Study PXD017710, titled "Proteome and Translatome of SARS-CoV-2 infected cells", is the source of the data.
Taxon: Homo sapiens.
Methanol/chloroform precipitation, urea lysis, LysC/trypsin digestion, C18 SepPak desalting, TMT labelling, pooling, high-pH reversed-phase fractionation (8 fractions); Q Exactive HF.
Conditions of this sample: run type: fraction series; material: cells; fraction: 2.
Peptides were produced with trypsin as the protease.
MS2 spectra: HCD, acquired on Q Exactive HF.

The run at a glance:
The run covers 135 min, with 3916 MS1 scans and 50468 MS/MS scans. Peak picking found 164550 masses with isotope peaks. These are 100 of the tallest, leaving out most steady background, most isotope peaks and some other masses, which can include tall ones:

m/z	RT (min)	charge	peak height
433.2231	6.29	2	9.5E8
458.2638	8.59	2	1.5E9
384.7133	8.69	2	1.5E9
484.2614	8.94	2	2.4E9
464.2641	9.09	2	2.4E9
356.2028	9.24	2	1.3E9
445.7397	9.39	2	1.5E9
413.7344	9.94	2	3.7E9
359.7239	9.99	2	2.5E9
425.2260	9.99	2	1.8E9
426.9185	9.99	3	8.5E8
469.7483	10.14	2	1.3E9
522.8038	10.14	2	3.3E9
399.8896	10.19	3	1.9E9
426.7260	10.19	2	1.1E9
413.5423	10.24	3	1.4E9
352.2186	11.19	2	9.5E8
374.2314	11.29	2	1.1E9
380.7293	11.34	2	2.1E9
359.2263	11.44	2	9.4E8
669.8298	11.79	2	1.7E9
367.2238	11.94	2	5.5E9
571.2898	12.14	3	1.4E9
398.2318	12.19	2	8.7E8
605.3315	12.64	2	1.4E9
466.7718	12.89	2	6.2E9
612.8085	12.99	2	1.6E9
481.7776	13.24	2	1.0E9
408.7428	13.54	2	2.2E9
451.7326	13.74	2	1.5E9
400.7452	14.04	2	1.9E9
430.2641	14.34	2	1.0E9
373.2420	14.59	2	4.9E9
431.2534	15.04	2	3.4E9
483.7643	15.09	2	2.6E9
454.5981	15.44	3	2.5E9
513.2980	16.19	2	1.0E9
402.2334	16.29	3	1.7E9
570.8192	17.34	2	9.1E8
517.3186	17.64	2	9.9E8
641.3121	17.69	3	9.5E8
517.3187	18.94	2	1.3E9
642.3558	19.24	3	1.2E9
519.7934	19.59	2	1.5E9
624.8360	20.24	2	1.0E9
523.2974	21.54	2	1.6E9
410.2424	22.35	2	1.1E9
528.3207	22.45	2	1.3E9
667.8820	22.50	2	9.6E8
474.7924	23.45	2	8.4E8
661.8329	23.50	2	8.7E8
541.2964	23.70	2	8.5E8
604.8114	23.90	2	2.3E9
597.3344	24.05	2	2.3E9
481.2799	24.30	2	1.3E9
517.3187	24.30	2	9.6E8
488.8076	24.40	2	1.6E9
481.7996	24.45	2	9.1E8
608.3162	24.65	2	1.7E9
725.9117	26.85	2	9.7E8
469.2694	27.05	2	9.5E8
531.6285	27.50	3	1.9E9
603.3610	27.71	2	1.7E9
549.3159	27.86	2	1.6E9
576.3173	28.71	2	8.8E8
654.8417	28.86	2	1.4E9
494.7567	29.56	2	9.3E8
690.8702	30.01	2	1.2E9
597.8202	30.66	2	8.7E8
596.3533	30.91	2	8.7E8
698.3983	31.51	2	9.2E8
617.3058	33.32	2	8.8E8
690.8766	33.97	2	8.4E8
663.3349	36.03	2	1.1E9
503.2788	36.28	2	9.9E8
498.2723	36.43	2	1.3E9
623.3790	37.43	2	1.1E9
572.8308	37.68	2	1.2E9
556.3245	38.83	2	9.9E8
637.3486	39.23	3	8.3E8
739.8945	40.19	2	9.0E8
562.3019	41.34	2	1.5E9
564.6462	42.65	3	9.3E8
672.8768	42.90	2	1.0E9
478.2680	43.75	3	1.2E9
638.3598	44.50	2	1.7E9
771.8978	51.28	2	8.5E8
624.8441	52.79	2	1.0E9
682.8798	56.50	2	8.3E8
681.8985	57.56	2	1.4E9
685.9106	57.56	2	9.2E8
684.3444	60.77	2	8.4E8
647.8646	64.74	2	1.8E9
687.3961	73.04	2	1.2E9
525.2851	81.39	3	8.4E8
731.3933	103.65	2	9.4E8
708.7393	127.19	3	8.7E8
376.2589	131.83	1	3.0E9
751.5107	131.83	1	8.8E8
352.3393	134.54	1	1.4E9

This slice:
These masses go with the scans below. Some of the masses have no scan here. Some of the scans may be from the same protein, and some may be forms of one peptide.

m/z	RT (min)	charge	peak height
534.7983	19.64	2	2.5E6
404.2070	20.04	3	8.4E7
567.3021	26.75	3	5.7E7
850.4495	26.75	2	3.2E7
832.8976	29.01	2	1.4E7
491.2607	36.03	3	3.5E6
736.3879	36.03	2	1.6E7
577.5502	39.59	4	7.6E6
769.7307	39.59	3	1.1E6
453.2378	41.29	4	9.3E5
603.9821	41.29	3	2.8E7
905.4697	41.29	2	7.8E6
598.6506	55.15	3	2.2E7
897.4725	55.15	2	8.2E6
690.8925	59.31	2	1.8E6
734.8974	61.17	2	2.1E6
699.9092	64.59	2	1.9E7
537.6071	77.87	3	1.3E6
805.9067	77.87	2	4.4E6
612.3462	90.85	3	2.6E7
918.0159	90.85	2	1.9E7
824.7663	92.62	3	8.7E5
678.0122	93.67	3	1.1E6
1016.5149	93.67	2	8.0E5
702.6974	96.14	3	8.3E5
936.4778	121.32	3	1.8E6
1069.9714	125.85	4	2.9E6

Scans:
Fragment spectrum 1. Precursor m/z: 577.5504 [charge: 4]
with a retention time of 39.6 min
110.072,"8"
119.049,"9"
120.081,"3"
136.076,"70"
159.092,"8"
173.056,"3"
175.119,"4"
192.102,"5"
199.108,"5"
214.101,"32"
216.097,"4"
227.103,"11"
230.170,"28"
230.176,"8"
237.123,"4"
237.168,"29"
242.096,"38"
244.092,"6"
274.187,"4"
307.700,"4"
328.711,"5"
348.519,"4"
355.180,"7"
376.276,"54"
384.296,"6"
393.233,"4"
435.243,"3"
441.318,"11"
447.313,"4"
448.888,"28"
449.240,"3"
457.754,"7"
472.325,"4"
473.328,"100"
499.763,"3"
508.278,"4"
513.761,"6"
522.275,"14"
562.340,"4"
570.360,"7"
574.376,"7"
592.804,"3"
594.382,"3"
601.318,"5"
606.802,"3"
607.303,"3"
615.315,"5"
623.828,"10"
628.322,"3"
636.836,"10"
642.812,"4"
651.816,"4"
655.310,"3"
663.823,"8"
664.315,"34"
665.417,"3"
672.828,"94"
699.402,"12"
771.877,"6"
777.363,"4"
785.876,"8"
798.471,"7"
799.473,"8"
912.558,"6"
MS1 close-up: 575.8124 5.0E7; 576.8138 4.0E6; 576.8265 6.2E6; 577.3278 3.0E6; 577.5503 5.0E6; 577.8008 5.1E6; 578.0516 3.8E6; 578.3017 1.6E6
Rank 1: (tmt)-RNREEEWDPEYTPK(tmt)
Conf.: 0.99
Source protein: Thyroid hormone receptor-associated protein 3 (THRAP3, Q9Y2W1)
Peak assignments:
m/z 376.276: y1
m/z 473.328: y2
m/z 237.168: y2++
m/z 574.376: y3
m/z 328.711: b3++
m/z 393.233: b4++
m/z 457.754: b5++
m/z 522.275: b6++
m/z 348.519: b6+++
m/z 615.315: b7++
m/z 672.828: b8++
m/z 448.888: b8+++
m/z 785.876: b10++
m/z 449.240: b5-NH3++
m/z 513.761: b6-NH3++
m/z 606.802: b7-NH3++
m/z 663.823: b8-H2O++
m/z 664.315: b8-NH3++
m/z 777.363: b10-NH3++
m/z 199.108: internal-TP
m/z 227.103: internal-PE
m/z 136.076: imm(Y)
m/z 159.092: imm(W)
m/z 230.170: tag ion
m/z 607.303: b7-NH3++ iso1

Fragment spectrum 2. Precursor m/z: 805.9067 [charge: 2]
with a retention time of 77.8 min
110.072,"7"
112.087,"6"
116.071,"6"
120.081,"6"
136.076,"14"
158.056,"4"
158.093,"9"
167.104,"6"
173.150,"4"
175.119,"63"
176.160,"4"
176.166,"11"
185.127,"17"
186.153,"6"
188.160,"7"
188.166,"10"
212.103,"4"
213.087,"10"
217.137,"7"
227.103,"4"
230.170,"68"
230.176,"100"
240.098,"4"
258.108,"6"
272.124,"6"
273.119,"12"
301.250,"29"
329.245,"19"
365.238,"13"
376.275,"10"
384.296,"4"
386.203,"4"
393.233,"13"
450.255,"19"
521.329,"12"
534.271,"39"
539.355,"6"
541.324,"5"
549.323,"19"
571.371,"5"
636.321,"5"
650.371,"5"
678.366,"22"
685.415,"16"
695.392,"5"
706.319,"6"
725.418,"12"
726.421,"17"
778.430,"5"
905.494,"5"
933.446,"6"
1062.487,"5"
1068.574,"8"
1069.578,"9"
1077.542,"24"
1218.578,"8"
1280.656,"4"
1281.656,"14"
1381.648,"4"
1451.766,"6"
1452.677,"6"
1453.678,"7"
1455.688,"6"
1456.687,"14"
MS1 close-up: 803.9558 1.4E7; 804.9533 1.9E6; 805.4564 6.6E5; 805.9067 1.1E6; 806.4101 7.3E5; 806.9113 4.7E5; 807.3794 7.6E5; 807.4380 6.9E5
Rank 1: (tmt)-YGVEQVGDMIDR
Conf.: 0.99
Source protein: Exocyst complex component 7 (EXOC7, Q9UPT5)
Peak assignments:
m/z 175.119: y1
m/z 534.271: y4
m/z 706.319: y6
m/z 933.446: y8
m/z 1062.487: y9
m/z 1218.578: y11
m/z 393.233: b1
m/z 450.255: b2
m/z 549.323: b3
m/z 678.366: b4
m/z 905.494: b6
m/z 1077.542: b8
m/z 158.093: y1-NH3
m/z 273.119: y2-NH3
m/z 386.203: y3-NH3
m/z 365.238: a1
m/z 521.329: a3
m/z 650.371: a4
m/z 272.124: internal-VGD
m/z 112.087: imm(R-NH3)
m/z 136.076: imm(Y)
m/z 230.170: tag ion

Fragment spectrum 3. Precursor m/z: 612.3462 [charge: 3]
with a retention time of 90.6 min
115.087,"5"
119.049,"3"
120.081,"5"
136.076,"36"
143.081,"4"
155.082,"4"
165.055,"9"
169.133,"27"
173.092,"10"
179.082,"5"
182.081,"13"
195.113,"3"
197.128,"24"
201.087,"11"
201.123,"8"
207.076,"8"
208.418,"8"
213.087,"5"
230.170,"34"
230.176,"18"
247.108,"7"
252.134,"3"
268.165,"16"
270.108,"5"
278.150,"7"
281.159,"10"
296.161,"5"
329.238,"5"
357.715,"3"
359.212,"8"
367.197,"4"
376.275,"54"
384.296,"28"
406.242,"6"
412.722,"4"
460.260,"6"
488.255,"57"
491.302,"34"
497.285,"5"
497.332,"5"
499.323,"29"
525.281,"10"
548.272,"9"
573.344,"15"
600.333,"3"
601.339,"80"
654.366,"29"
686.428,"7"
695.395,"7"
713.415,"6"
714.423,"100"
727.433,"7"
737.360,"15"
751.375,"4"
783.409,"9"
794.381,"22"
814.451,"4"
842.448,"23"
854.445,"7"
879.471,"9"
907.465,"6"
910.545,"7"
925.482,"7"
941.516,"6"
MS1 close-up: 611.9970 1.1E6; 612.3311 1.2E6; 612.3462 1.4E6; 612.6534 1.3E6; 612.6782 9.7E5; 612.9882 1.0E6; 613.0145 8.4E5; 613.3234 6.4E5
Rank 1: (tmt)-EEIIPVAAEYDK(tmt)
Conf.: 0.99
Source protein: Medium-chain specific acyl-CoA dehydrogenase, mitochondrial (ACADM, P11310)
Peak assignments:
m/z 376.275: y1
m/z 491.302: y2
m/z 654.366: y3
m/z 783.409: y4
m/z 854.445: y5
m/z 925.482: y6
m/z 359.212: b1
m/z 488.255: b2
m/z 601.339: b3
m/z 714.423: b4
m/z 910.545: b6
m/z 907.465: y6-H2O
m/z 460.260: a2
m/z 573.344: a3
m/z 686.428: a4
m/z 115.087: internal-AA-CO
m/z 143.081: internal-AA
m/z 169.133: internal-PV-CO
m/z 173.092: internal-AE-CO
m/z 197.128: internal-PV
m/z 201.087: internal-AE
m/z 268.165: internal-PVA
m/z 136.076: imm(Y)
m/z 230.170: tag ion

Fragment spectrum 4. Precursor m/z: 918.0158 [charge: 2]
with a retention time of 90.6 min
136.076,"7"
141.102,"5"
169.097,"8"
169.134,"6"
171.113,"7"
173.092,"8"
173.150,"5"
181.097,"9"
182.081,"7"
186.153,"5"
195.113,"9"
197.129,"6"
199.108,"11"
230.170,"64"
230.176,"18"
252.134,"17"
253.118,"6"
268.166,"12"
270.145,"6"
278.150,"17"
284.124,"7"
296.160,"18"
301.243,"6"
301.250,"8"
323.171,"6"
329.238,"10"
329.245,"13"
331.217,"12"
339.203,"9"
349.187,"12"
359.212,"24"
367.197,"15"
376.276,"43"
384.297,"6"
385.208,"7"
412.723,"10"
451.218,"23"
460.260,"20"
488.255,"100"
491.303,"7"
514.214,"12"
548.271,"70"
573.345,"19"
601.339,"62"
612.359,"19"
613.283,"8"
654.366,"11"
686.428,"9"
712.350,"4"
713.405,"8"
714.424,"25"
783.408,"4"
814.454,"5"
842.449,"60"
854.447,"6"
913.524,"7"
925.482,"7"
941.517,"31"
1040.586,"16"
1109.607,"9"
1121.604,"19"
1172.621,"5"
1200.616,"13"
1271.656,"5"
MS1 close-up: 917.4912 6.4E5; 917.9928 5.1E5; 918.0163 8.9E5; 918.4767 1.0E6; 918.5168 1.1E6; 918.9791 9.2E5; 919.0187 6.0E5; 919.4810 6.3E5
Same neutral mass as scan 3, at another charge and at about the same time. Recurring here: that scan's b3, b4, y1, y2, y3, y4, y5 and y6.
Rank 1: (tmt)-EEIIPVAAEYDK(tmt)
Conf.: 0.99
Source protein: Medium-chain specific acyl-CoA dehydrogenase, mitochondrial (ACADM, P11310)
Peak assignments:
m/z 376.276: y1
m/z 491.303: y2
m/z 654.366: y3
m/z 783.408: y4
m/z 854.447: y5
m/z 925.482: y6
m/z 1121.604: y8
m/z 359.212: b1
m/z 488.255: b2
m/z 601.339: b3
m/z 714.424: b4
m/z 331.217: a1
m/z 460.260: a2
m/z 573.345: a3
m/z 686.428: a4
m/z 268.166: internal-PVA
m/z 339.203: internal-PVAA
m/z 136.076: imm(Y)
m/z 230.170: tag ion

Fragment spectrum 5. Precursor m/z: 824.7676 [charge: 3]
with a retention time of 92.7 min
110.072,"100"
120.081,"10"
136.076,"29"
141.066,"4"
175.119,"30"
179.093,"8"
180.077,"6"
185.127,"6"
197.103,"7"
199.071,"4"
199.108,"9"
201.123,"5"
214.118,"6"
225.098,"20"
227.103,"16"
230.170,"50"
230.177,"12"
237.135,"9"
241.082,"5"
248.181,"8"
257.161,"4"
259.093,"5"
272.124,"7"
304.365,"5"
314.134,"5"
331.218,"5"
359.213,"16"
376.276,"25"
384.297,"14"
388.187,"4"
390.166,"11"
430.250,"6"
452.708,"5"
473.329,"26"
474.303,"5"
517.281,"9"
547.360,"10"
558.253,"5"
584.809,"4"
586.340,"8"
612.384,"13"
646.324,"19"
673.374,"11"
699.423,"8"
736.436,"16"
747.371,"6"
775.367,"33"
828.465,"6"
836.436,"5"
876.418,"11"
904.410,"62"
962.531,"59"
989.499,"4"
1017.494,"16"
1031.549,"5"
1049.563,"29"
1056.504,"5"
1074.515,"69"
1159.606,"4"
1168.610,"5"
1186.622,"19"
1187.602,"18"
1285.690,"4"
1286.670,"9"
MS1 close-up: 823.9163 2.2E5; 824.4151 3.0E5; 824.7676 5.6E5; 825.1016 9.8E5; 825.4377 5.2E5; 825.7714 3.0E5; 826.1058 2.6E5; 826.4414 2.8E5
Rank 1: (tmt)-EASEEELGLVHSPEYVSLVR
Conf.: 0.99
Source protein: Polyamine deacetylase HDAC10 (HDAC10, Q969S8)
Peak assignments:
m/z 175.119: y1
m/z 474.303: y4
m/z 736.436: y6
m/z 962.531: y8
m/z 1049.563: y9
m/z 1186.622: y10
m/z 1285.690: y11
m/z 359.213: b1
m/z 430.250: b2
m/z 517.281: b3
m/z 646.324: b4
m/z 775.367: b5
m/z 904.410: b6
m/z 1017.494: b7
m/z 1074.515: b8
m/z 1187.602: b9
m/z 1286.670: b10
m/z 257.161: y2-NH3
m/z 1031.549: y9-H2O
m/z 1168.610: y10-H2O
m/z 584.809: y10-H2O++
m/z 1056.504: b8-H2O
m/z 331.218: a1
m/z 747.371: a5
m/z 876.418: a6
m/z 989.499: a7
m/z 1159.606: a9
m/z 197.103: internal-HS-CO
m/z 199.108: internal-PE-CO
m/z 201.123: internal-SL
m/z 225.098: internal-HS
m/z 227.103: internal-PE
m/z 237.135: internal-VH
m/z 241.082: internal-EE-H2O
m/z 259.093: internal-EE
m/z 314.134: internal-SPE
m/z 390.166: internal-PEY
m/z 110.072: imm(H)
m/z 136.076: imm(Y)
m/z 230.170: tag ion

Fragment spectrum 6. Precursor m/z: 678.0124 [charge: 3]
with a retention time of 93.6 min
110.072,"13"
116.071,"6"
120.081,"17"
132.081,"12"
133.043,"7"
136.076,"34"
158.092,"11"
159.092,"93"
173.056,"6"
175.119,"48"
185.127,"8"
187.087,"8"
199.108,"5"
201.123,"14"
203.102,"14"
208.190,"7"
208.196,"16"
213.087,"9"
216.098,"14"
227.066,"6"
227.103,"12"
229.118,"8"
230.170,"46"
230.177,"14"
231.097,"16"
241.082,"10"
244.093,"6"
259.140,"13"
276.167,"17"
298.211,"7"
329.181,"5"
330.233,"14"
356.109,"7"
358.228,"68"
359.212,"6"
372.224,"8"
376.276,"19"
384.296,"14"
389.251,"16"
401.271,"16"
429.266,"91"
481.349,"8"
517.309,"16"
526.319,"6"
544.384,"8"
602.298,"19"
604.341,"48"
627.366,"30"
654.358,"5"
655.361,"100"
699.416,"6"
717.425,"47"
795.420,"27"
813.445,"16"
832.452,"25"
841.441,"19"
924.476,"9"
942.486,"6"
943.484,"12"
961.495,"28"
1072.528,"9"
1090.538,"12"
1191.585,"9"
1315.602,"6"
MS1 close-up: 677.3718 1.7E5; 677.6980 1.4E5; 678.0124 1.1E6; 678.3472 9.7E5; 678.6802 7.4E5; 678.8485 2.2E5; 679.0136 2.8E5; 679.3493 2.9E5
Rank 1: (tmt)-QAPEWTEEDLSQLTR
Conf.: 0.99
Source protein: DnaJ homolog subfamily C member 1 (DNAJC1, Q96KC8)
Peak assignments:
m/z 175.119: y1
m/z 276.167: y2
m/z 389.251: y3
m/z 517.309: y4
m/z 604.341: y5
m/z 717.425: y6
m/z 359.212: y6++
m/z 832.452: y7
m/z 961.495: y8
m/z 1090.538: y9
m/z 1191.585: y10
m/z 358.228: b1
m/z 429.266: b2
m/z 526.319: b3
m/z 655.361: b4
m/z 841.441: b5
m/z 942.486: b6
m/z 1315.602: b9
m/z 158.092: y1-NH3
m/z 259.140: y2-NH3
m/z 372.224: y3-NH3
m/z 699.416: y6-H2O
m/z 943.484: y8-H2O
m/z 1072.528: y9-H2O
m/z 924.476: b6-H2O
m/z 330.233: a1
m/z 401.271: a2
m/z 627.366: a4
m/z 813.445: a5
m/z 199.108: internal-PE-CO
m/z 201.123: internal-LS
m/z 203.102: internal-TE-CO
m/z 213.087: internal-TE-H2O
m/z 216.098: internal-SQ
m/z 227.103: internal-PE
m/z 229.118: internal-DL
m/z 231.097: internal-TE
m/z 329.181: internal-LSQ
m/z 159.092: imm(W)
m/z 230.170: tag ion

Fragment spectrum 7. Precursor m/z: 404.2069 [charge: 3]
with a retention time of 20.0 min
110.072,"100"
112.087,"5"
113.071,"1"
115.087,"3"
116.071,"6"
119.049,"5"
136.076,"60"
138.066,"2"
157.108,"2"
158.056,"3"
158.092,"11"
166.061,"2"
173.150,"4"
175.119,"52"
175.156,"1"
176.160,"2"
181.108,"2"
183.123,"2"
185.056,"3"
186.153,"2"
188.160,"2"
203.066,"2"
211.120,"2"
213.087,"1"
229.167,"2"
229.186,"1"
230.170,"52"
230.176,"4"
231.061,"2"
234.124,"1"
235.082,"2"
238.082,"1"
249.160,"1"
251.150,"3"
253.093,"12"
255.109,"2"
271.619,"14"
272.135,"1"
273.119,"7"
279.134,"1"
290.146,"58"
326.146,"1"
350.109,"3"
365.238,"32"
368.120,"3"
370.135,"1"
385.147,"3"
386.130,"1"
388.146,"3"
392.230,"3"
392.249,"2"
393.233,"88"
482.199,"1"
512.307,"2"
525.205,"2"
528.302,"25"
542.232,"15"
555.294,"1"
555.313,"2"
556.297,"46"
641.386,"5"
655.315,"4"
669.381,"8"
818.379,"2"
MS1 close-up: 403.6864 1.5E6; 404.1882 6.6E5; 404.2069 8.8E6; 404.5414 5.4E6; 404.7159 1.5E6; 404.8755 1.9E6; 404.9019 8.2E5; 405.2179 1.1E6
Rank 1: (tmt)-YYLHDDR
Conf.: 0.99
Source protein: Thyroid hormone receptor-associated protein 3 (THRAP3, Q9Y2W1)
Peak assignments:
m/z 175.119: y1
m/z 290.146: y2
m/z 542.232: y4
m/z 271.619: y4++
m/z 655.315: y5
m/z 818.379: y6
m/z 393.233: b1
m/z 556.297: b2
m/z 669.381: b3
m/z 157.108: y1-H2O
m/z 158.092: y1-NH3
m/z 272.135: y2-H2O
m/z 273.119: y2-NH3
m/z 388.146: y3-NH3
m/z 525.205: y4-NH3
m/z 365.238: a1
m/z 528.302: a2
m/z 641.386: a3
m/z 203.066: internal-DD-CO
m/z 231.061: internal-DD
m/z 251.150: internal-LH
m/z 253.093: internal-HD
m/z 368.120: internal-HDD
m/z 110.072: imm(H)
m/z 112.087: imm(R-NH3)
m/z 136.076: imm(Y)
m/z 230.170: tag ion

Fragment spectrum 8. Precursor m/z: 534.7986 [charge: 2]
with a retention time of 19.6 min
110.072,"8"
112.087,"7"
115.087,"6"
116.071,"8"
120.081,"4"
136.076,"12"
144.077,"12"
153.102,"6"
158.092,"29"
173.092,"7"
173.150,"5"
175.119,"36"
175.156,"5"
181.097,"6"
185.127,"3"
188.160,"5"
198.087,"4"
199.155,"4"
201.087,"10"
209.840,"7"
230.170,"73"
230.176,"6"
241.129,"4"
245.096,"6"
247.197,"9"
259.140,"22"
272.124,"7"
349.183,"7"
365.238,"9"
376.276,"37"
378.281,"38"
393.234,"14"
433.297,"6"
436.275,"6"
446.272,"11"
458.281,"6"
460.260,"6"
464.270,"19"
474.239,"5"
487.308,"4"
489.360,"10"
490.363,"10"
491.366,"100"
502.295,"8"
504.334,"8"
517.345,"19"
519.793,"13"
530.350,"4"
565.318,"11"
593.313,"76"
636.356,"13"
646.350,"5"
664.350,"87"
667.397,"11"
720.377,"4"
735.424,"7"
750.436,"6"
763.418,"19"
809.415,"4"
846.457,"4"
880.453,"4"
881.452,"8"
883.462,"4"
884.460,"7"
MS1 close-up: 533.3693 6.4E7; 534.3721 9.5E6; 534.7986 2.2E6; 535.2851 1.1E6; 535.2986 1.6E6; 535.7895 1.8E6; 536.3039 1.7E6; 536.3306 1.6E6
Rank 1: no confident match

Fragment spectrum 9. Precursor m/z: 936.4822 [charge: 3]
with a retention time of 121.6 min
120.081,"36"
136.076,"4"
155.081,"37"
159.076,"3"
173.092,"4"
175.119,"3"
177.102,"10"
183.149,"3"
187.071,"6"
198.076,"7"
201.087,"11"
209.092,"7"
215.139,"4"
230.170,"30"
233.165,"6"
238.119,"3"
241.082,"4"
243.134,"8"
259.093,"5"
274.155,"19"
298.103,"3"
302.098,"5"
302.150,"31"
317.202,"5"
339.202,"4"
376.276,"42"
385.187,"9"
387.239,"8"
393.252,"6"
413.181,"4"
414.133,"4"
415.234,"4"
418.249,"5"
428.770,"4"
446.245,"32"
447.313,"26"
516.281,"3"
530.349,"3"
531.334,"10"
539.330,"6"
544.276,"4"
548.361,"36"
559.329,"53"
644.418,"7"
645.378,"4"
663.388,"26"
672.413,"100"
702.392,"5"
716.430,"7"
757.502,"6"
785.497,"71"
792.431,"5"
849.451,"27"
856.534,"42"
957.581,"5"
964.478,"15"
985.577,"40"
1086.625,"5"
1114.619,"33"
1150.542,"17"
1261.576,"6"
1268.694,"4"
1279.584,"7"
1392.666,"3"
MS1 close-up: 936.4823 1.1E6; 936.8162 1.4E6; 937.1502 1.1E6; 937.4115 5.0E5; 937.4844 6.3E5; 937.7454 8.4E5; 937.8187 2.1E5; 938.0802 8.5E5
Rank 1: (tmt)-SELLLAEEPGFLEGEDGEDTAK(tmt)
Conf.: 0.99
Source protein: WD repeat-containing protein 46 (WDR46, O15213)
Peak assignments:
m/z 376.276: y1
m/z 447.313: y2
m/z 548.361: y3
m/z 663.388: y4
m/z 792.431: y5
m/z 849.451: y6
m/z 964.478: y7
m/z 1150.542: y9
m/z 1279.584: y10
m/z 1392.666: y11
m/z 317.202: b1
m/z 446.245: b2
m/z 559.329: b3
m/z 672.413: b4
m/z 785.497: b5
m/z 856.534: b6
m/z 985.577: b7
m/z 1114.619: b8
m/z 1268.694: b10
m/z 530.349: y3-H2O
m/z 645.378: y4-H2O
m/z 1261.576: y10-H2O
m/z 418.249: a2
m/z 531.334: a3
m/z 644.418: a4
m/z 757.502: a5
m/z 957.581: a7
m/z 1086.625: a8
m/z 155.081: internal-PG
m/z 159.076: internal-EG-CO
m/z 173.092: internal-TA
m/z 187.071: internal-EG
m/z 201.087: internal-AE
m/z 215.139: internal-EL-CO
m/z 241.082: internal-EE-H2O
m/z 243.134: internal-EL
m/z 259.093: internal-EE
m/z 302.098: internal-GED
m/z 302.150: internal-PGF
m/z 415.234: internal-PGFL
m/z 544.276: internal-PGFLE
m/z 120.081: imm(F)
m/z 230.170: tag ion

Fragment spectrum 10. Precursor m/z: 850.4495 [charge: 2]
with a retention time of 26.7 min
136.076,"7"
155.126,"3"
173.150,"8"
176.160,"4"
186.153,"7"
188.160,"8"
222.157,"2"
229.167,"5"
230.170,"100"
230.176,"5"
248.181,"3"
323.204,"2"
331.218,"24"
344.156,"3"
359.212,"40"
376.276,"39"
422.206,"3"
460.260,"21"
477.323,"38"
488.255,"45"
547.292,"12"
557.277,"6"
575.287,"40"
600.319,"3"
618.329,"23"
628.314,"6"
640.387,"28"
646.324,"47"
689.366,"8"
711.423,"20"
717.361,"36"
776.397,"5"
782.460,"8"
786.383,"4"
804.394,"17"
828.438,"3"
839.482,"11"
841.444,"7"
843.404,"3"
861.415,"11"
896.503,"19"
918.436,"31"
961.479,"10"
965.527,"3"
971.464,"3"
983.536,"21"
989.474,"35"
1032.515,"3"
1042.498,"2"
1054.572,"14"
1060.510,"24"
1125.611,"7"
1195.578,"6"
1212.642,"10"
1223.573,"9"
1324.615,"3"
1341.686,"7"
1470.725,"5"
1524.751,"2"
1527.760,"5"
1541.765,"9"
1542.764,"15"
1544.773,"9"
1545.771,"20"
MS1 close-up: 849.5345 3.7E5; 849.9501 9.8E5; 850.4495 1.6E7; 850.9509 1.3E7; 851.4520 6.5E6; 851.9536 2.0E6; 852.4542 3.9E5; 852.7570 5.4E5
Rank 1: (tmt)-EESAASGGAAYTK(tmt)
Conf.: 0.99
Source protein: Thyroid hormone receptor-associated protein 3 (THRAP3, Q9Y2W1)
Peak assignments:
m/z 376.276: y1
m/z 477.323: y2
m/z 640.387: y3
m/z 711.423: y4
m/z 782.460: y5
m/z 839.482: y6
m/z 896.503: y7
m/z 983.536: y8
m/z 1054.572: y9
m/z 1125.611: y10
m/z 1212.642: y11
m/z 1341.686: y12
m/z 359.212: b1
m/z 488.255: b2
m/z 575.287: b3
m/z 646.324: b4
m/z 717.361: b5
m/z 804.394: b6
m/z 861.415: b7
m/z 918.436: b8
m/z 989.474: b9
m/z 1060.510: b10
m/z 1223.573: b11
m/z 1324.615: b12
m/z 965.527: y8-H2O
m/z 557.277: b3-H2O
m/z 628.314: b4-H2O
m/z 786.383: b6-H2O
m/z 843.404: b7-H2O
m/z 971.464: b9-H2O
m/z 1042.498: b10-H2O
m/z 331.218: a1
m/z 460.260: a2
m/z 547.292: a3
m/z 618.329: a4
m/z 689.366: a5
m/z 776.397: a6
m/z 961.479: a9
m/z 1032.515: a10
m/z 1195.578: a11
m/z 841.444: p-H2O++
m/z 136.076: imm(Y)
m/z 230.170: tag ion

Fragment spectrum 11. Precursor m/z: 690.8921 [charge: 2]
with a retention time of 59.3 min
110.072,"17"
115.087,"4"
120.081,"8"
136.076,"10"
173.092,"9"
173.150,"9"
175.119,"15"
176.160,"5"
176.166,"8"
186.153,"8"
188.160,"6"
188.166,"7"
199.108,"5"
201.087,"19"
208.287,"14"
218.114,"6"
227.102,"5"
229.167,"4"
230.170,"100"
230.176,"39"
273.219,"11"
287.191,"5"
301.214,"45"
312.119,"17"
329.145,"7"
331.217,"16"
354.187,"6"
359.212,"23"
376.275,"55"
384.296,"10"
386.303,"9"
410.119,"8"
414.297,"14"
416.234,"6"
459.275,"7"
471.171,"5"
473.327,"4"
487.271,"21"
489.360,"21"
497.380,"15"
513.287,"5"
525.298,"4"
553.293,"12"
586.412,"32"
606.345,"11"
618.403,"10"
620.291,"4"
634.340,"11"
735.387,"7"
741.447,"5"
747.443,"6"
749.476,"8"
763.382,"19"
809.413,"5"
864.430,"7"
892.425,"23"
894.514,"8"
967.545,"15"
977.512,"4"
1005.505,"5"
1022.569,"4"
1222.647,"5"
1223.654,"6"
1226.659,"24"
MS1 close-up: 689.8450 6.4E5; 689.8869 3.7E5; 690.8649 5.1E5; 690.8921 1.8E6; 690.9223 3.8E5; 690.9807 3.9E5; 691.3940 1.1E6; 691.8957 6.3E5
Rank 1: (tmt)-EQFEELK(tmt)
Conf.: 0.85
Runners-up: (tmt)-EQFEEIK(tmt) (0.15)
I/L variants: identical fragment masses.
Source protein: Rabenosyn-5 (RBSN, Q9H1K0) (or a close relative)
Peak assignments (top candidate):
m/z 376.275: y1
m/z 489.360: y2
m/z 618.403: y3
m/z 747.443: y4
m/z 894.514: y5
m/z 1022.569: y6
m/z 359.212: b1
m/z 487.271: b2
m/z 634.340: b3
m/z 763.382: b4
m/z 892.425: b5
m/z 1005.505: b6
m/z 331.217: a1
m/z 459.275: a2
m/z 606.345: a3
m/z 735.387: a4
m/z 864.430: a5
m/z 977.512: a6
m/z 120.081: imm(F)
m/z 230.170: tag ion

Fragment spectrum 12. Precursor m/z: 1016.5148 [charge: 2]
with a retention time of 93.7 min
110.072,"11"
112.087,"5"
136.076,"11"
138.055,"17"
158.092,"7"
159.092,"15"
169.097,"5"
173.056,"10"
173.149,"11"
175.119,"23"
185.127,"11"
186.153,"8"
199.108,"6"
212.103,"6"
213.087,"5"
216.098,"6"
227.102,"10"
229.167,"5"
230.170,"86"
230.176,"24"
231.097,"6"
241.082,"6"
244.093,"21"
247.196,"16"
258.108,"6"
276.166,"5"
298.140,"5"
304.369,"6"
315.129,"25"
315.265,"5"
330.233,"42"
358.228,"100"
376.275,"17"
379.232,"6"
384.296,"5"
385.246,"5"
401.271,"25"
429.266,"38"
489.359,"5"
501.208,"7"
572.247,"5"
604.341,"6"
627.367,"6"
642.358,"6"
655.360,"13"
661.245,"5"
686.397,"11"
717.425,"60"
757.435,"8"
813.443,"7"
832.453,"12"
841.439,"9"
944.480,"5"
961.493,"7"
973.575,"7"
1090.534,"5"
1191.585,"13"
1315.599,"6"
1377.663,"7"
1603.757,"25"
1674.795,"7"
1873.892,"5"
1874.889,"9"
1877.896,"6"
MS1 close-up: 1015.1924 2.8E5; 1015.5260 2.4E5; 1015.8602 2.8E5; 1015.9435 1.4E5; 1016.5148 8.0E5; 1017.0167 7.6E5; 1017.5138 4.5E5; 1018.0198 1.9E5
Same neutral mass as scan 6, at another charge and at about the same time. Shared peaks include that scan's y1, y2, y5, y6, y7, y8, y9 and y10.
Rank 1: (tmt)-QAPEWTEEDLSQLTR
Conf.: 0.99
Source protein: DnaJ homolog subfamily C member 1 (DNAJC1, Q96KC8)
Peak assignments:
m/z 175.119: y1
m/z 276.166: y2
m/z 604.341: y5
m/z 717.425: y6
m/z 832.453: y7
m/z 961.493: y8
m/z 1090.534: y9
m/z 1191.585: y10
m/z 1377.663: y11
m/z 1603.757: y13
m/z 1674.795: y14
m/z 358.228: b1
m/z 429.266: b2
m/z 655.360: b4
m/z 841.439: b5
m/z 1315.599: b9
m/z 158.092: y1-NH3
m/z 330.233: a1
m/z 401.271: a2
m/z 627.367: a4
m/z 813.443: a5
m/z 169.097: internal-AP
m/z 199.108: internal-PE-CO
m/z 213.087: internal-TE-H2O
m/z 216.098: internal-SQ
m/z 227.102: internal-PE
m/z 231.097: internal-TE
m/z 298.140: internal-APE
m/z 112.087: imm(R-NH3)
m/z 159.092: imm(W)
m/z 230.170: tag ion

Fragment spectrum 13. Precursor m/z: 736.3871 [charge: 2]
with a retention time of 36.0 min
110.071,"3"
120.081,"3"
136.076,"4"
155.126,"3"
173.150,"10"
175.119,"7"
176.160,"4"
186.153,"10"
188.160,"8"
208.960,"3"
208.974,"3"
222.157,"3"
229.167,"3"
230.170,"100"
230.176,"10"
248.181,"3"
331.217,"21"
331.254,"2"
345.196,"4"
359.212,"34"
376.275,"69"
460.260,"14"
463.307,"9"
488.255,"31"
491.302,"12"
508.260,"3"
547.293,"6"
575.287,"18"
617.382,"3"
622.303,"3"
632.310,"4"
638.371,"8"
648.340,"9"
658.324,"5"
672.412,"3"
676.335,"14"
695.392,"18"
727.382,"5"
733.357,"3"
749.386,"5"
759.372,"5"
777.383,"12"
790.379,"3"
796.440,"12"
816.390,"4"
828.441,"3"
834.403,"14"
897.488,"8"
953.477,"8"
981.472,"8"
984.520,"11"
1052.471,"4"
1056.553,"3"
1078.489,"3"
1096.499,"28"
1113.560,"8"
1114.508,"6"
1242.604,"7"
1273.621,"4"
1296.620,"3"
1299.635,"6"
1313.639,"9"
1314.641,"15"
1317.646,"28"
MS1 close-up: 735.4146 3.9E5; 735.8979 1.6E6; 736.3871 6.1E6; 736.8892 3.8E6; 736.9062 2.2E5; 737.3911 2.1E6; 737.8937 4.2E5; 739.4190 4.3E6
Rank 1: (tmt)-EESTTGFDK(tmt)
Conf.: 0.99
Source protein: Thyroid hormone receptor-associated protein 3 (THRAP3, Q9Y2W1)
Peak assignments:
m/z 376.275: y1
m/z 491.302: y2
m/z 638.371: y3
m/z 695.392: y4
m/z 796.440: y5
m/z 897.488: y6
m/z 984.520: y7
m/z 1113.560: y8
m/z 359.212: b1
m/z 488.255: b2
m/z 575.287: b3
m/z 676.335: b4
m/z 777.383: b5
m/z 834.403: b6
m/z 981.472: b7
m/z 1096.499: b8
m/z 658.324: b4-H2O
m/z 759.372: b5-H2O
m/z 816.390: b6-H2O
m/z 1078.489: b8-H2O
m/z 331.217: a1
m/z 460.260: a2
m/z 547.293: a3
m/z 648.340: a4
m/z 749.386: a5
m/z 953.477: a7
m/z 727.382: p-H2O++
m/z 120.081: imm(F)
m/z 230.170: tag ion

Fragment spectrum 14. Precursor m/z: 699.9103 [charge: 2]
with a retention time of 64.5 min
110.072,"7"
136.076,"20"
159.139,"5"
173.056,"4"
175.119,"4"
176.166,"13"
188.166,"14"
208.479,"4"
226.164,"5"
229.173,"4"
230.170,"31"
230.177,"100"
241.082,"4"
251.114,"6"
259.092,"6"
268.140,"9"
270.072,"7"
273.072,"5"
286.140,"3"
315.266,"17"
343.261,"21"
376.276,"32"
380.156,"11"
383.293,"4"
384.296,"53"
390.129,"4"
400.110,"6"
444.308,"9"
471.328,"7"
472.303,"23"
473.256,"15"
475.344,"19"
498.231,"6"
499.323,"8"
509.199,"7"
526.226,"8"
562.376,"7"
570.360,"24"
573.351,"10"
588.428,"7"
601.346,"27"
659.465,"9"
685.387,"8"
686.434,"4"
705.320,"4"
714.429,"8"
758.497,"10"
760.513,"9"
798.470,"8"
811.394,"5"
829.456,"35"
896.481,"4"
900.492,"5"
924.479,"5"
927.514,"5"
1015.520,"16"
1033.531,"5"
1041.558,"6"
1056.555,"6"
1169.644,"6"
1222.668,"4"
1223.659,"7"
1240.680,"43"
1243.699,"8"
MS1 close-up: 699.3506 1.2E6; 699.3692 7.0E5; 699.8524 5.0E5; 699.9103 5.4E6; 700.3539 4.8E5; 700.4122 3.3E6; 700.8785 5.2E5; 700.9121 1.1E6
Rank 1: (tmt)-LEEFFQK(tmt)
Conf.: 0.40
Source protein: Formin-1 (FMN1, Q68DA7), if the peptide is right
Peak assignments:
m/z 376.276: y1
m/z 798.470: y4
m/z 927.514: y5
m/z 1056.555: y6
m/z 472.303: b2
m/z 601.346: b3
m/z 444.308: a2
m/z 573.351: a3
m/z 230.170: tag ion

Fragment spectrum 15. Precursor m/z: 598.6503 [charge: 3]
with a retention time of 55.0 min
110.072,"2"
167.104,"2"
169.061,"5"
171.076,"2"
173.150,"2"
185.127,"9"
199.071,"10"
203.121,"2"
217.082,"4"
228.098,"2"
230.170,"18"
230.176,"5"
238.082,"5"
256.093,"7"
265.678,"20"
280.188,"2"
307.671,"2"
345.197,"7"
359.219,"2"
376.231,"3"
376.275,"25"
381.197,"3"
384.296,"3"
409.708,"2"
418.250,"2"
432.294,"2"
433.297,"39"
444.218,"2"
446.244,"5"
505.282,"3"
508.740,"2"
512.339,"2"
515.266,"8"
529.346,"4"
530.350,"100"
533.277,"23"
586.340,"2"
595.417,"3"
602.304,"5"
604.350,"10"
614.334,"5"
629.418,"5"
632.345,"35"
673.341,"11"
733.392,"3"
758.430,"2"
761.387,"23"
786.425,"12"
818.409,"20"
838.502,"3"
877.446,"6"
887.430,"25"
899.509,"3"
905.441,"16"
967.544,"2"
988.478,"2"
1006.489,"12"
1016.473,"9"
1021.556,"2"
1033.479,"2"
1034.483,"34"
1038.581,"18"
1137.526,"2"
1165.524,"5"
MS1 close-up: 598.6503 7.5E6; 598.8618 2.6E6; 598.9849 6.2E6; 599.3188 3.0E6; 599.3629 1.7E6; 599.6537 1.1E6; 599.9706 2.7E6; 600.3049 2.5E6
Rank 1: (tmt)-DTSVEGSEMVPGK(tmt)
Conf.: 0.99
Source protein: Regulator of chromosome condensation (RCC1, P18754)
Peak assignments:
m/z 376.275: y1
m/z 433.297: y2
m/z 530.350: y3
m/z 265.678: y3++
m/z 629.418: y4
m/z 345.197: b1
m/z 446.244: b2
m/z 533.277: b3
m/z 632.345: b4
m/z 761.387: b5
m/z 818.409: b6
m/z 905.441: b7
m/z 1034.483: b8
m/z 1165.524: b9
m/z 512.339: y3-H2O
m/z 515.266: b3-H2O
m/z 614.334: b4-H2O
m/z 887.430: b7-H2O
m/z 1016.473: b8-H2O
m/z 418.250: a2
m/z 505.282: a3
m/z 604.350: a4
m/z 733.392: a5
m/z 877.446: a7
m/z 1006.489: a8
m/z 1137.526: a9
m/z 199.071: internal-SE-H2O
m/z 217.082: internal-SE
m/z 230.170: tag ion

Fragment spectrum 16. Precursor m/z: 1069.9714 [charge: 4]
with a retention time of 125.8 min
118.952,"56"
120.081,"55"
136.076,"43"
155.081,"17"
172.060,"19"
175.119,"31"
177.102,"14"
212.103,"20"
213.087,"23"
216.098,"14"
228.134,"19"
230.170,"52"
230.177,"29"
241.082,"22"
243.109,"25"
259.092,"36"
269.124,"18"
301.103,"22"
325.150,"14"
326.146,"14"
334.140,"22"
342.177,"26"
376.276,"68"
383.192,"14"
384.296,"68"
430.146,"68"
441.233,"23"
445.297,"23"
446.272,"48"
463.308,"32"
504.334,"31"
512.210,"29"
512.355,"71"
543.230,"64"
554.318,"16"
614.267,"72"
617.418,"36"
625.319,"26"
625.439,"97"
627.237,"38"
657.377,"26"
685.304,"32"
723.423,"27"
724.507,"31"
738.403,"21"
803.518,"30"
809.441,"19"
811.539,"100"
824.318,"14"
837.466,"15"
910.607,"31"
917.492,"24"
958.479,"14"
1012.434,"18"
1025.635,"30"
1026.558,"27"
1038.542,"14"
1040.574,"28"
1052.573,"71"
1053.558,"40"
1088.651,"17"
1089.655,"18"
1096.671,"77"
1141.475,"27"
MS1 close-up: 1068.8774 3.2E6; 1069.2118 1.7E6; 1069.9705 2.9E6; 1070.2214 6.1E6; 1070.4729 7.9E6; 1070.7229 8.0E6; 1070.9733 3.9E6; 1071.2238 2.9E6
Rank 1: (ac)-SGFENLNTDFYQTSYSIDDQSQQSYDYGGSGGPYSK(tmt)
Conf.: 0.60
Source protein: Protein YIPF5 (YIPF5, Q969M3), if the peptide is right
Peak assignments:
m/z 376.276: y1
m/z 463.308: y2
m/z 723.423: y4
m/z 837.466: y6
m/z 1038.542: y9
m/z 334.140: b3
m/z 445.297: y2-H2O
m/z 120.081: imm(F)
m/z 136.076: imm(Y)
m/z 230.170: tag ion

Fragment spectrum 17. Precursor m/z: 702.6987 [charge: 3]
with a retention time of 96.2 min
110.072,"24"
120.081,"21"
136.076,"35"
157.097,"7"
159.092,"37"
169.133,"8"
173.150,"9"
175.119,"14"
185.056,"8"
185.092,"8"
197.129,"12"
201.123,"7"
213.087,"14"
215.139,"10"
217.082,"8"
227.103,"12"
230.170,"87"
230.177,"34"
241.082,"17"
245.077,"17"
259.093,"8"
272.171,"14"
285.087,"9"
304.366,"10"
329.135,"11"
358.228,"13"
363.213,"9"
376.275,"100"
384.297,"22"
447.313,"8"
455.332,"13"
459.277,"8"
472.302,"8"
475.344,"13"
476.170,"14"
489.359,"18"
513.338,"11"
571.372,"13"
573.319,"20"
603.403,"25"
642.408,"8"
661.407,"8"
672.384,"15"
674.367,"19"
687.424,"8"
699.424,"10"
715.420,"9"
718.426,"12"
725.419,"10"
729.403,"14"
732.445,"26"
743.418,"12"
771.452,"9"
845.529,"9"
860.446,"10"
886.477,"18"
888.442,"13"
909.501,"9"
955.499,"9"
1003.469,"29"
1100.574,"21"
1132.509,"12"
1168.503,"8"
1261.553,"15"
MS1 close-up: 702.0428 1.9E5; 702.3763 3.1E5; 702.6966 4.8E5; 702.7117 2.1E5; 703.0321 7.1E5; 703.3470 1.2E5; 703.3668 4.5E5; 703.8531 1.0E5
Rank 1: (tmt)-QTNEWDEEIENLK(tmt)
Conf.: 0.99
Source protein: Nesprin-2 (SYNE2, Q8WXH0)
Peak assignments:
m/z 376.275: y1
m/z 489.359: y2
m/z 603.403: y3
m/z 732.445: y4
m/z 845.529: y5
m/z 358.228: b1
m/z 459.277: b2
m/z 573.319: b3
m/z 888.442: b5
m/z 1003.469: b6
m/z 1132.509: b7
m/z 1261.553: b8
m/z 715.420: y4-NH3
m/z 860.446: a5
m/z 159.092: imm(W)
m/z 230.170: tag ion

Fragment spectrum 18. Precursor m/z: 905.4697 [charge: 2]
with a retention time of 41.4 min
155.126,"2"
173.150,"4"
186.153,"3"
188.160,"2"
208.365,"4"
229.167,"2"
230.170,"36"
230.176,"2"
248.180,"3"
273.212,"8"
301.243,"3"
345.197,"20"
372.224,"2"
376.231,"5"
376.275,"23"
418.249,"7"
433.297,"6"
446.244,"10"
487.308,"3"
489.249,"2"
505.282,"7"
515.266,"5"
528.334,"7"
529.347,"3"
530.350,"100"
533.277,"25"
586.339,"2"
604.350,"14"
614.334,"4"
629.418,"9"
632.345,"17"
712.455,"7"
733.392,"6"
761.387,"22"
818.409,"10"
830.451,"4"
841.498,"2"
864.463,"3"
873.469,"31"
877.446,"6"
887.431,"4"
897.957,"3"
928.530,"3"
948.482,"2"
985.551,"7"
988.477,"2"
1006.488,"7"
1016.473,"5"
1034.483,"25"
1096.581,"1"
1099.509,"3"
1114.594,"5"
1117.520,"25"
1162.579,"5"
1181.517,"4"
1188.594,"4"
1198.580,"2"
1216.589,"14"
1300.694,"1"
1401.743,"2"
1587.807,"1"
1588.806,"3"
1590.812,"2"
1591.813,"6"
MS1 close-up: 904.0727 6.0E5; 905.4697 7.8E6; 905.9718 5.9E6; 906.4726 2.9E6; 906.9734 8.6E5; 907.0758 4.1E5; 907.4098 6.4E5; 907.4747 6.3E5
Compared with scan 15, this peptide measures about 16.00 Da heavier. Recurring here: that scan's b4, b5, b6, b8, y1, y2, y3 and y4. Shifted by that mass: that scan's b9 to 1181.517.
Rank 1: (tmt)-DTSVEGSEM(ox)VPGK(tmt)
Conf.: 0.99
Source protein: Regulator of chromosome condensation (RCC1, P18754)
Peak assignments:
m/z 376.275: y1
m/z 433.297: y2
m/z 530.350: y3
m/z 629.418: y4
m/z 345.197: b1
m/z 446.244: b2
m/z 533.277: b3
m/z 632.345: b4
m/z 761.387: b5
m/z 818.409: b6
m/z 1034.483: b8
m/z 1181.517: b9
m/z 712.455: y5-CH4SO
m/z 841.498: y6-CH4SO
m/z 928.530: y7-CH4SO
m/z 985.551: y8-CH4SO
m/z 1114.594: y9-CH4SO
m/z 1300.694: y11-CH4SO
m/z 1401.743: y12-CH4SO
m/z 515.266: b3-H2O
m/z 614.334: b4-H2O
m/z 887.431: b7-H2O
m/z 1016.473: b8-H2O
m/z 1117.520: b9-CH4SO
m/z 1216.589: b10-CH4SO
m/z 418.249: a2
m/z 505.282: a3
m/z 604.350: a4
m/z 733.392: a5
m/z 1006.488: a8
m/z 873.469: p-CH4SO++
m/z 230.170: tag ion

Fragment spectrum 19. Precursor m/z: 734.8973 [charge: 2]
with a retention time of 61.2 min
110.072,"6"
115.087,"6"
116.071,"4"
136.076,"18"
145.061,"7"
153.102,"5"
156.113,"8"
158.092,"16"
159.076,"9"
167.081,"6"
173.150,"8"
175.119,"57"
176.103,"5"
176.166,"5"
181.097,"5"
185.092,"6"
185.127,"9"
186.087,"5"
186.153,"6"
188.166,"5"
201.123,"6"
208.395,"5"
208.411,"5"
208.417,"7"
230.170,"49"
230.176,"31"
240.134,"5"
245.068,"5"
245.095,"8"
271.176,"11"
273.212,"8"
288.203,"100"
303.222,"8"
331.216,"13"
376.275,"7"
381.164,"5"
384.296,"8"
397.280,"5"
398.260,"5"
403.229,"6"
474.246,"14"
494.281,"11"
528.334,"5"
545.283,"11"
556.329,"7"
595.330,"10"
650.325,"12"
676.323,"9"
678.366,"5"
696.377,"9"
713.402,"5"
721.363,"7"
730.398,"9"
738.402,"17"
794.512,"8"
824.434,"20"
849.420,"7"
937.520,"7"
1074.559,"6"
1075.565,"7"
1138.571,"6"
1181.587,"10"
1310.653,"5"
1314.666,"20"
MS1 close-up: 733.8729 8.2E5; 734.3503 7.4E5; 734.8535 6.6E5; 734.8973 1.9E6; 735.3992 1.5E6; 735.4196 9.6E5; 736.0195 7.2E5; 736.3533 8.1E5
Rank 1: (tmt)-TYTTQLEDLR
Conf.: 0.99
Source protein: Nesprin-2 (SYNE2, Q8WXH0)
Peak assignments:
m/z 175.119: y1
m/z 288.203: y2
m/z 403.229: y3
m/z 1138.571: y9
m/z 331.216: b1
m/z 494.281: b2
m/z 595.330: b3
m/z 696.377: b4
m/z 824.434: b5
m/z 937.520: b6
m/z 1181.587: b8
m/z 158.092: y1-NH3
m/z 271.176: y2-NH3
m/z 678.366: b4-H2O
m/z 303.222: a1
m/z 136.076: imm(Y)
m/z 230.170: tag ion

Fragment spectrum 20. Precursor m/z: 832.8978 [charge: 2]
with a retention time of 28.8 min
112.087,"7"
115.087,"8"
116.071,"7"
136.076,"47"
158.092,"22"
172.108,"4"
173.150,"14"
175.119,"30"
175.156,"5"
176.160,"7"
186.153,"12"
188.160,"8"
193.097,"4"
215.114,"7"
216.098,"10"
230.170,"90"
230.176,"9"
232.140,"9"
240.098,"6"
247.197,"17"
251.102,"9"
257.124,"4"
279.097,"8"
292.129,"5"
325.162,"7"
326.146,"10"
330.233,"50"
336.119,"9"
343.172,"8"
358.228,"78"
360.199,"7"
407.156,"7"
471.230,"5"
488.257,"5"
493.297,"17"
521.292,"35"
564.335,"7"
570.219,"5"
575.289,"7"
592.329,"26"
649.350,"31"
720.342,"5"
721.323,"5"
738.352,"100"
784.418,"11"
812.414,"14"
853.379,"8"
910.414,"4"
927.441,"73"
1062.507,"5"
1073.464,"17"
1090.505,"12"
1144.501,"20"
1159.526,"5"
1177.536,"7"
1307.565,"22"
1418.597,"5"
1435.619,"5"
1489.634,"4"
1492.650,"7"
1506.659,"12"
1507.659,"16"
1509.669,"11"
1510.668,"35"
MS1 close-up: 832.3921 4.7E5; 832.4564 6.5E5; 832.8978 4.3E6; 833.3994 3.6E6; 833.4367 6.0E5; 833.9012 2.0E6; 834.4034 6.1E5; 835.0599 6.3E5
Rank 1: (tmt)-QYAGYDYSQQGR
Conf.: 0.99
Source protein: Protein YIPF5 (YIPF5, Q969M3)
Peak assignments:
m/z 175.119: y1
m/z 232.140: y2
m/z 360.199: y3
m/z 488.257: y4
m/z 575.289: y5
m/z 738.352: y6
m/z 853.379: y7
m/z 1073.464: y9
m/z 1144.501: y10
m/z 1307.565: y11
m/z 358.228: b1
m/z 521.292: b2
m/z 592.329: b3
m/z 649.350: b4
m/z 812.414: b5
m/z 927.441: b6
m/z 1090.505: b7
m/z 1177.536: b8
m/z 158.092: y1-NH3
m/z 215.114: y2-NH3
m/z 343.172: y3-NH3
m/z 471.230: y4-NH3
m/z 720.342: y6-H2O
m/z 721.323: y6-NH3
m/z 910.414: b6-NH3
m/z 1159.526: b8-H2O
m/z 330.233: a1
m/z 493.297: a2
m/z 564.335: a3
m/z 784.418: a5
m/z 1062.507: a7
m/z 216.098: internal-SQ
m/z 251.102: internal-YS
m/z 257.124: internal-QQ
m/z 279.097: internal-YD
m/z 292.129: internal-YAG
m/z 336.119: internal-GYD
m/z 407.156: internal-AGYD
m/z 112.087: imm(R-NH3)
m/z 136.076: imm(Y)
m/z 230.170: tag ion

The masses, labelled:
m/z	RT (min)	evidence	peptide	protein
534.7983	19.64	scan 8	not assigned	-
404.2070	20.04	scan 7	(tmt)-YYLHDDR	THRAP3
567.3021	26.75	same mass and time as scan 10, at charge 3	(tmt)-EESAASGGAAYTK(tmt)	THRAP3
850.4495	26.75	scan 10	(tmt)-EESAASGGAAYTK(tmt)	THRAP3
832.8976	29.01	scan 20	(tmt)-QYAGYDYSQQGR	YIPF5
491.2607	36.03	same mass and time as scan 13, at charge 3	(tmt)-EESTTGFDK(tmt)	THRAP3
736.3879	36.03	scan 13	(tmt)-EESTTGFDK(tmt)	THRAP3
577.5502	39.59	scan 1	(tmt)-RNREEEWDPEYTPK(tmt)	THRAP3
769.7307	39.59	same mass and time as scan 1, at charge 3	(tmt)-RNREEEWDPEYTPK(tmt)	THRAP3
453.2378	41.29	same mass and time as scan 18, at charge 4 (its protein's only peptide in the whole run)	(tmt)-DTSVEGSEM(ox)VPGK(tmt)	RCC1 (rests on one peptide)
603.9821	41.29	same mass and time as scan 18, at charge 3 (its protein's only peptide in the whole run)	(tmt)-DTSVEGSEM(ox)VPGK(tmt)	RCC1 (rests on one peptide)
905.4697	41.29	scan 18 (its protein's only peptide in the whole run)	(tmt)-DTSVEGSEM(ox)VPGK(tmt)	RCC1 (rests on one peptide)
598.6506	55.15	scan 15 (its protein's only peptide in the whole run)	(tmt)-DTSVEGSEMVPGK(tmt)	RCC1 (rests on one peptide)
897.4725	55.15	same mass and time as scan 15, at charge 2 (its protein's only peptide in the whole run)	(tmt)-DTSVEGSEMVPGK(tmt)	RCC1 (rests on one peptide)
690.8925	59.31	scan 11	(tmt)-EQFEELK(tmt)	RBSN (or a close relative)
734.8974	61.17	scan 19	(tmt)-TYTTQLEDLR	SYNE2
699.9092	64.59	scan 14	(tmt)-LEEFFQK(tmt) (only a guess)	FMN1, if the peptide is right
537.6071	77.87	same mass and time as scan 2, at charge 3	(tmt)-YGVEQVGDMIDR	EXOC7
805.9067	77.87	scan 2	(tmt)-YGVEQVGDMIDR	EXOC7
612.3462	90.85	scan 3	(tmt)-EEIIPVAAEYDK(tmt)	ACADM
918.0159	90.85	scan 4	(tmt)-EEIIPVAAEYDK(tmt)	ACADM
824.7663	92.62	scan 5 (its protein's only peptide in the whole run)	(tmt)-EASEEELGLVHSPEYVSLVR	HDAC10 (rests on one peptide)
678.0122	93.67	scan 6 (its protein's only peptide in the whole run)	(tmt)-QAPEWTEEDLSQLTR	DNAJC1 (rests on one peptide)
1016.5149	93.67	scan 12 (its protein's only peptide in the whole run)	(tmt)-QAPEWTEEDLSQLTR	DNAJC1 (rests on one peptide)
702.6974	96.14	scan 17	(tmt)-QTNEWDEEIENLK(tmt)	SYNE2
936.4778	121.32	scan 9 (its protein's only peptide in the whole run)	(tmt)-SELLLAEEPGFLEGEDGEDTAK(tmt)	WDR46 (rests on one peptide)
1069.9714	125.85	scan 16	(ac)-SGFENLNTDFYQTSYSIDDQSQQSYDYGGSGGPYSK(tmt) (uncertain)	YIPF5, if the peptide is right

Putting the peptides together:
- Scans 1, 7, 10 and 13: 4 peptides of Thyroid hormone receptor-associated protein 3 (THRAP3, Q9Y2W1). These scans cover residues 334-346, 803-811, 863-876 and 880-886 of its 955 residues.
- Scans 17 and 19: 2 peptides of Nesprin-2 (SYNE2, Q8WXH0). These scans cover residues 3997-4009 and 4500-4509 of its 6885 residues.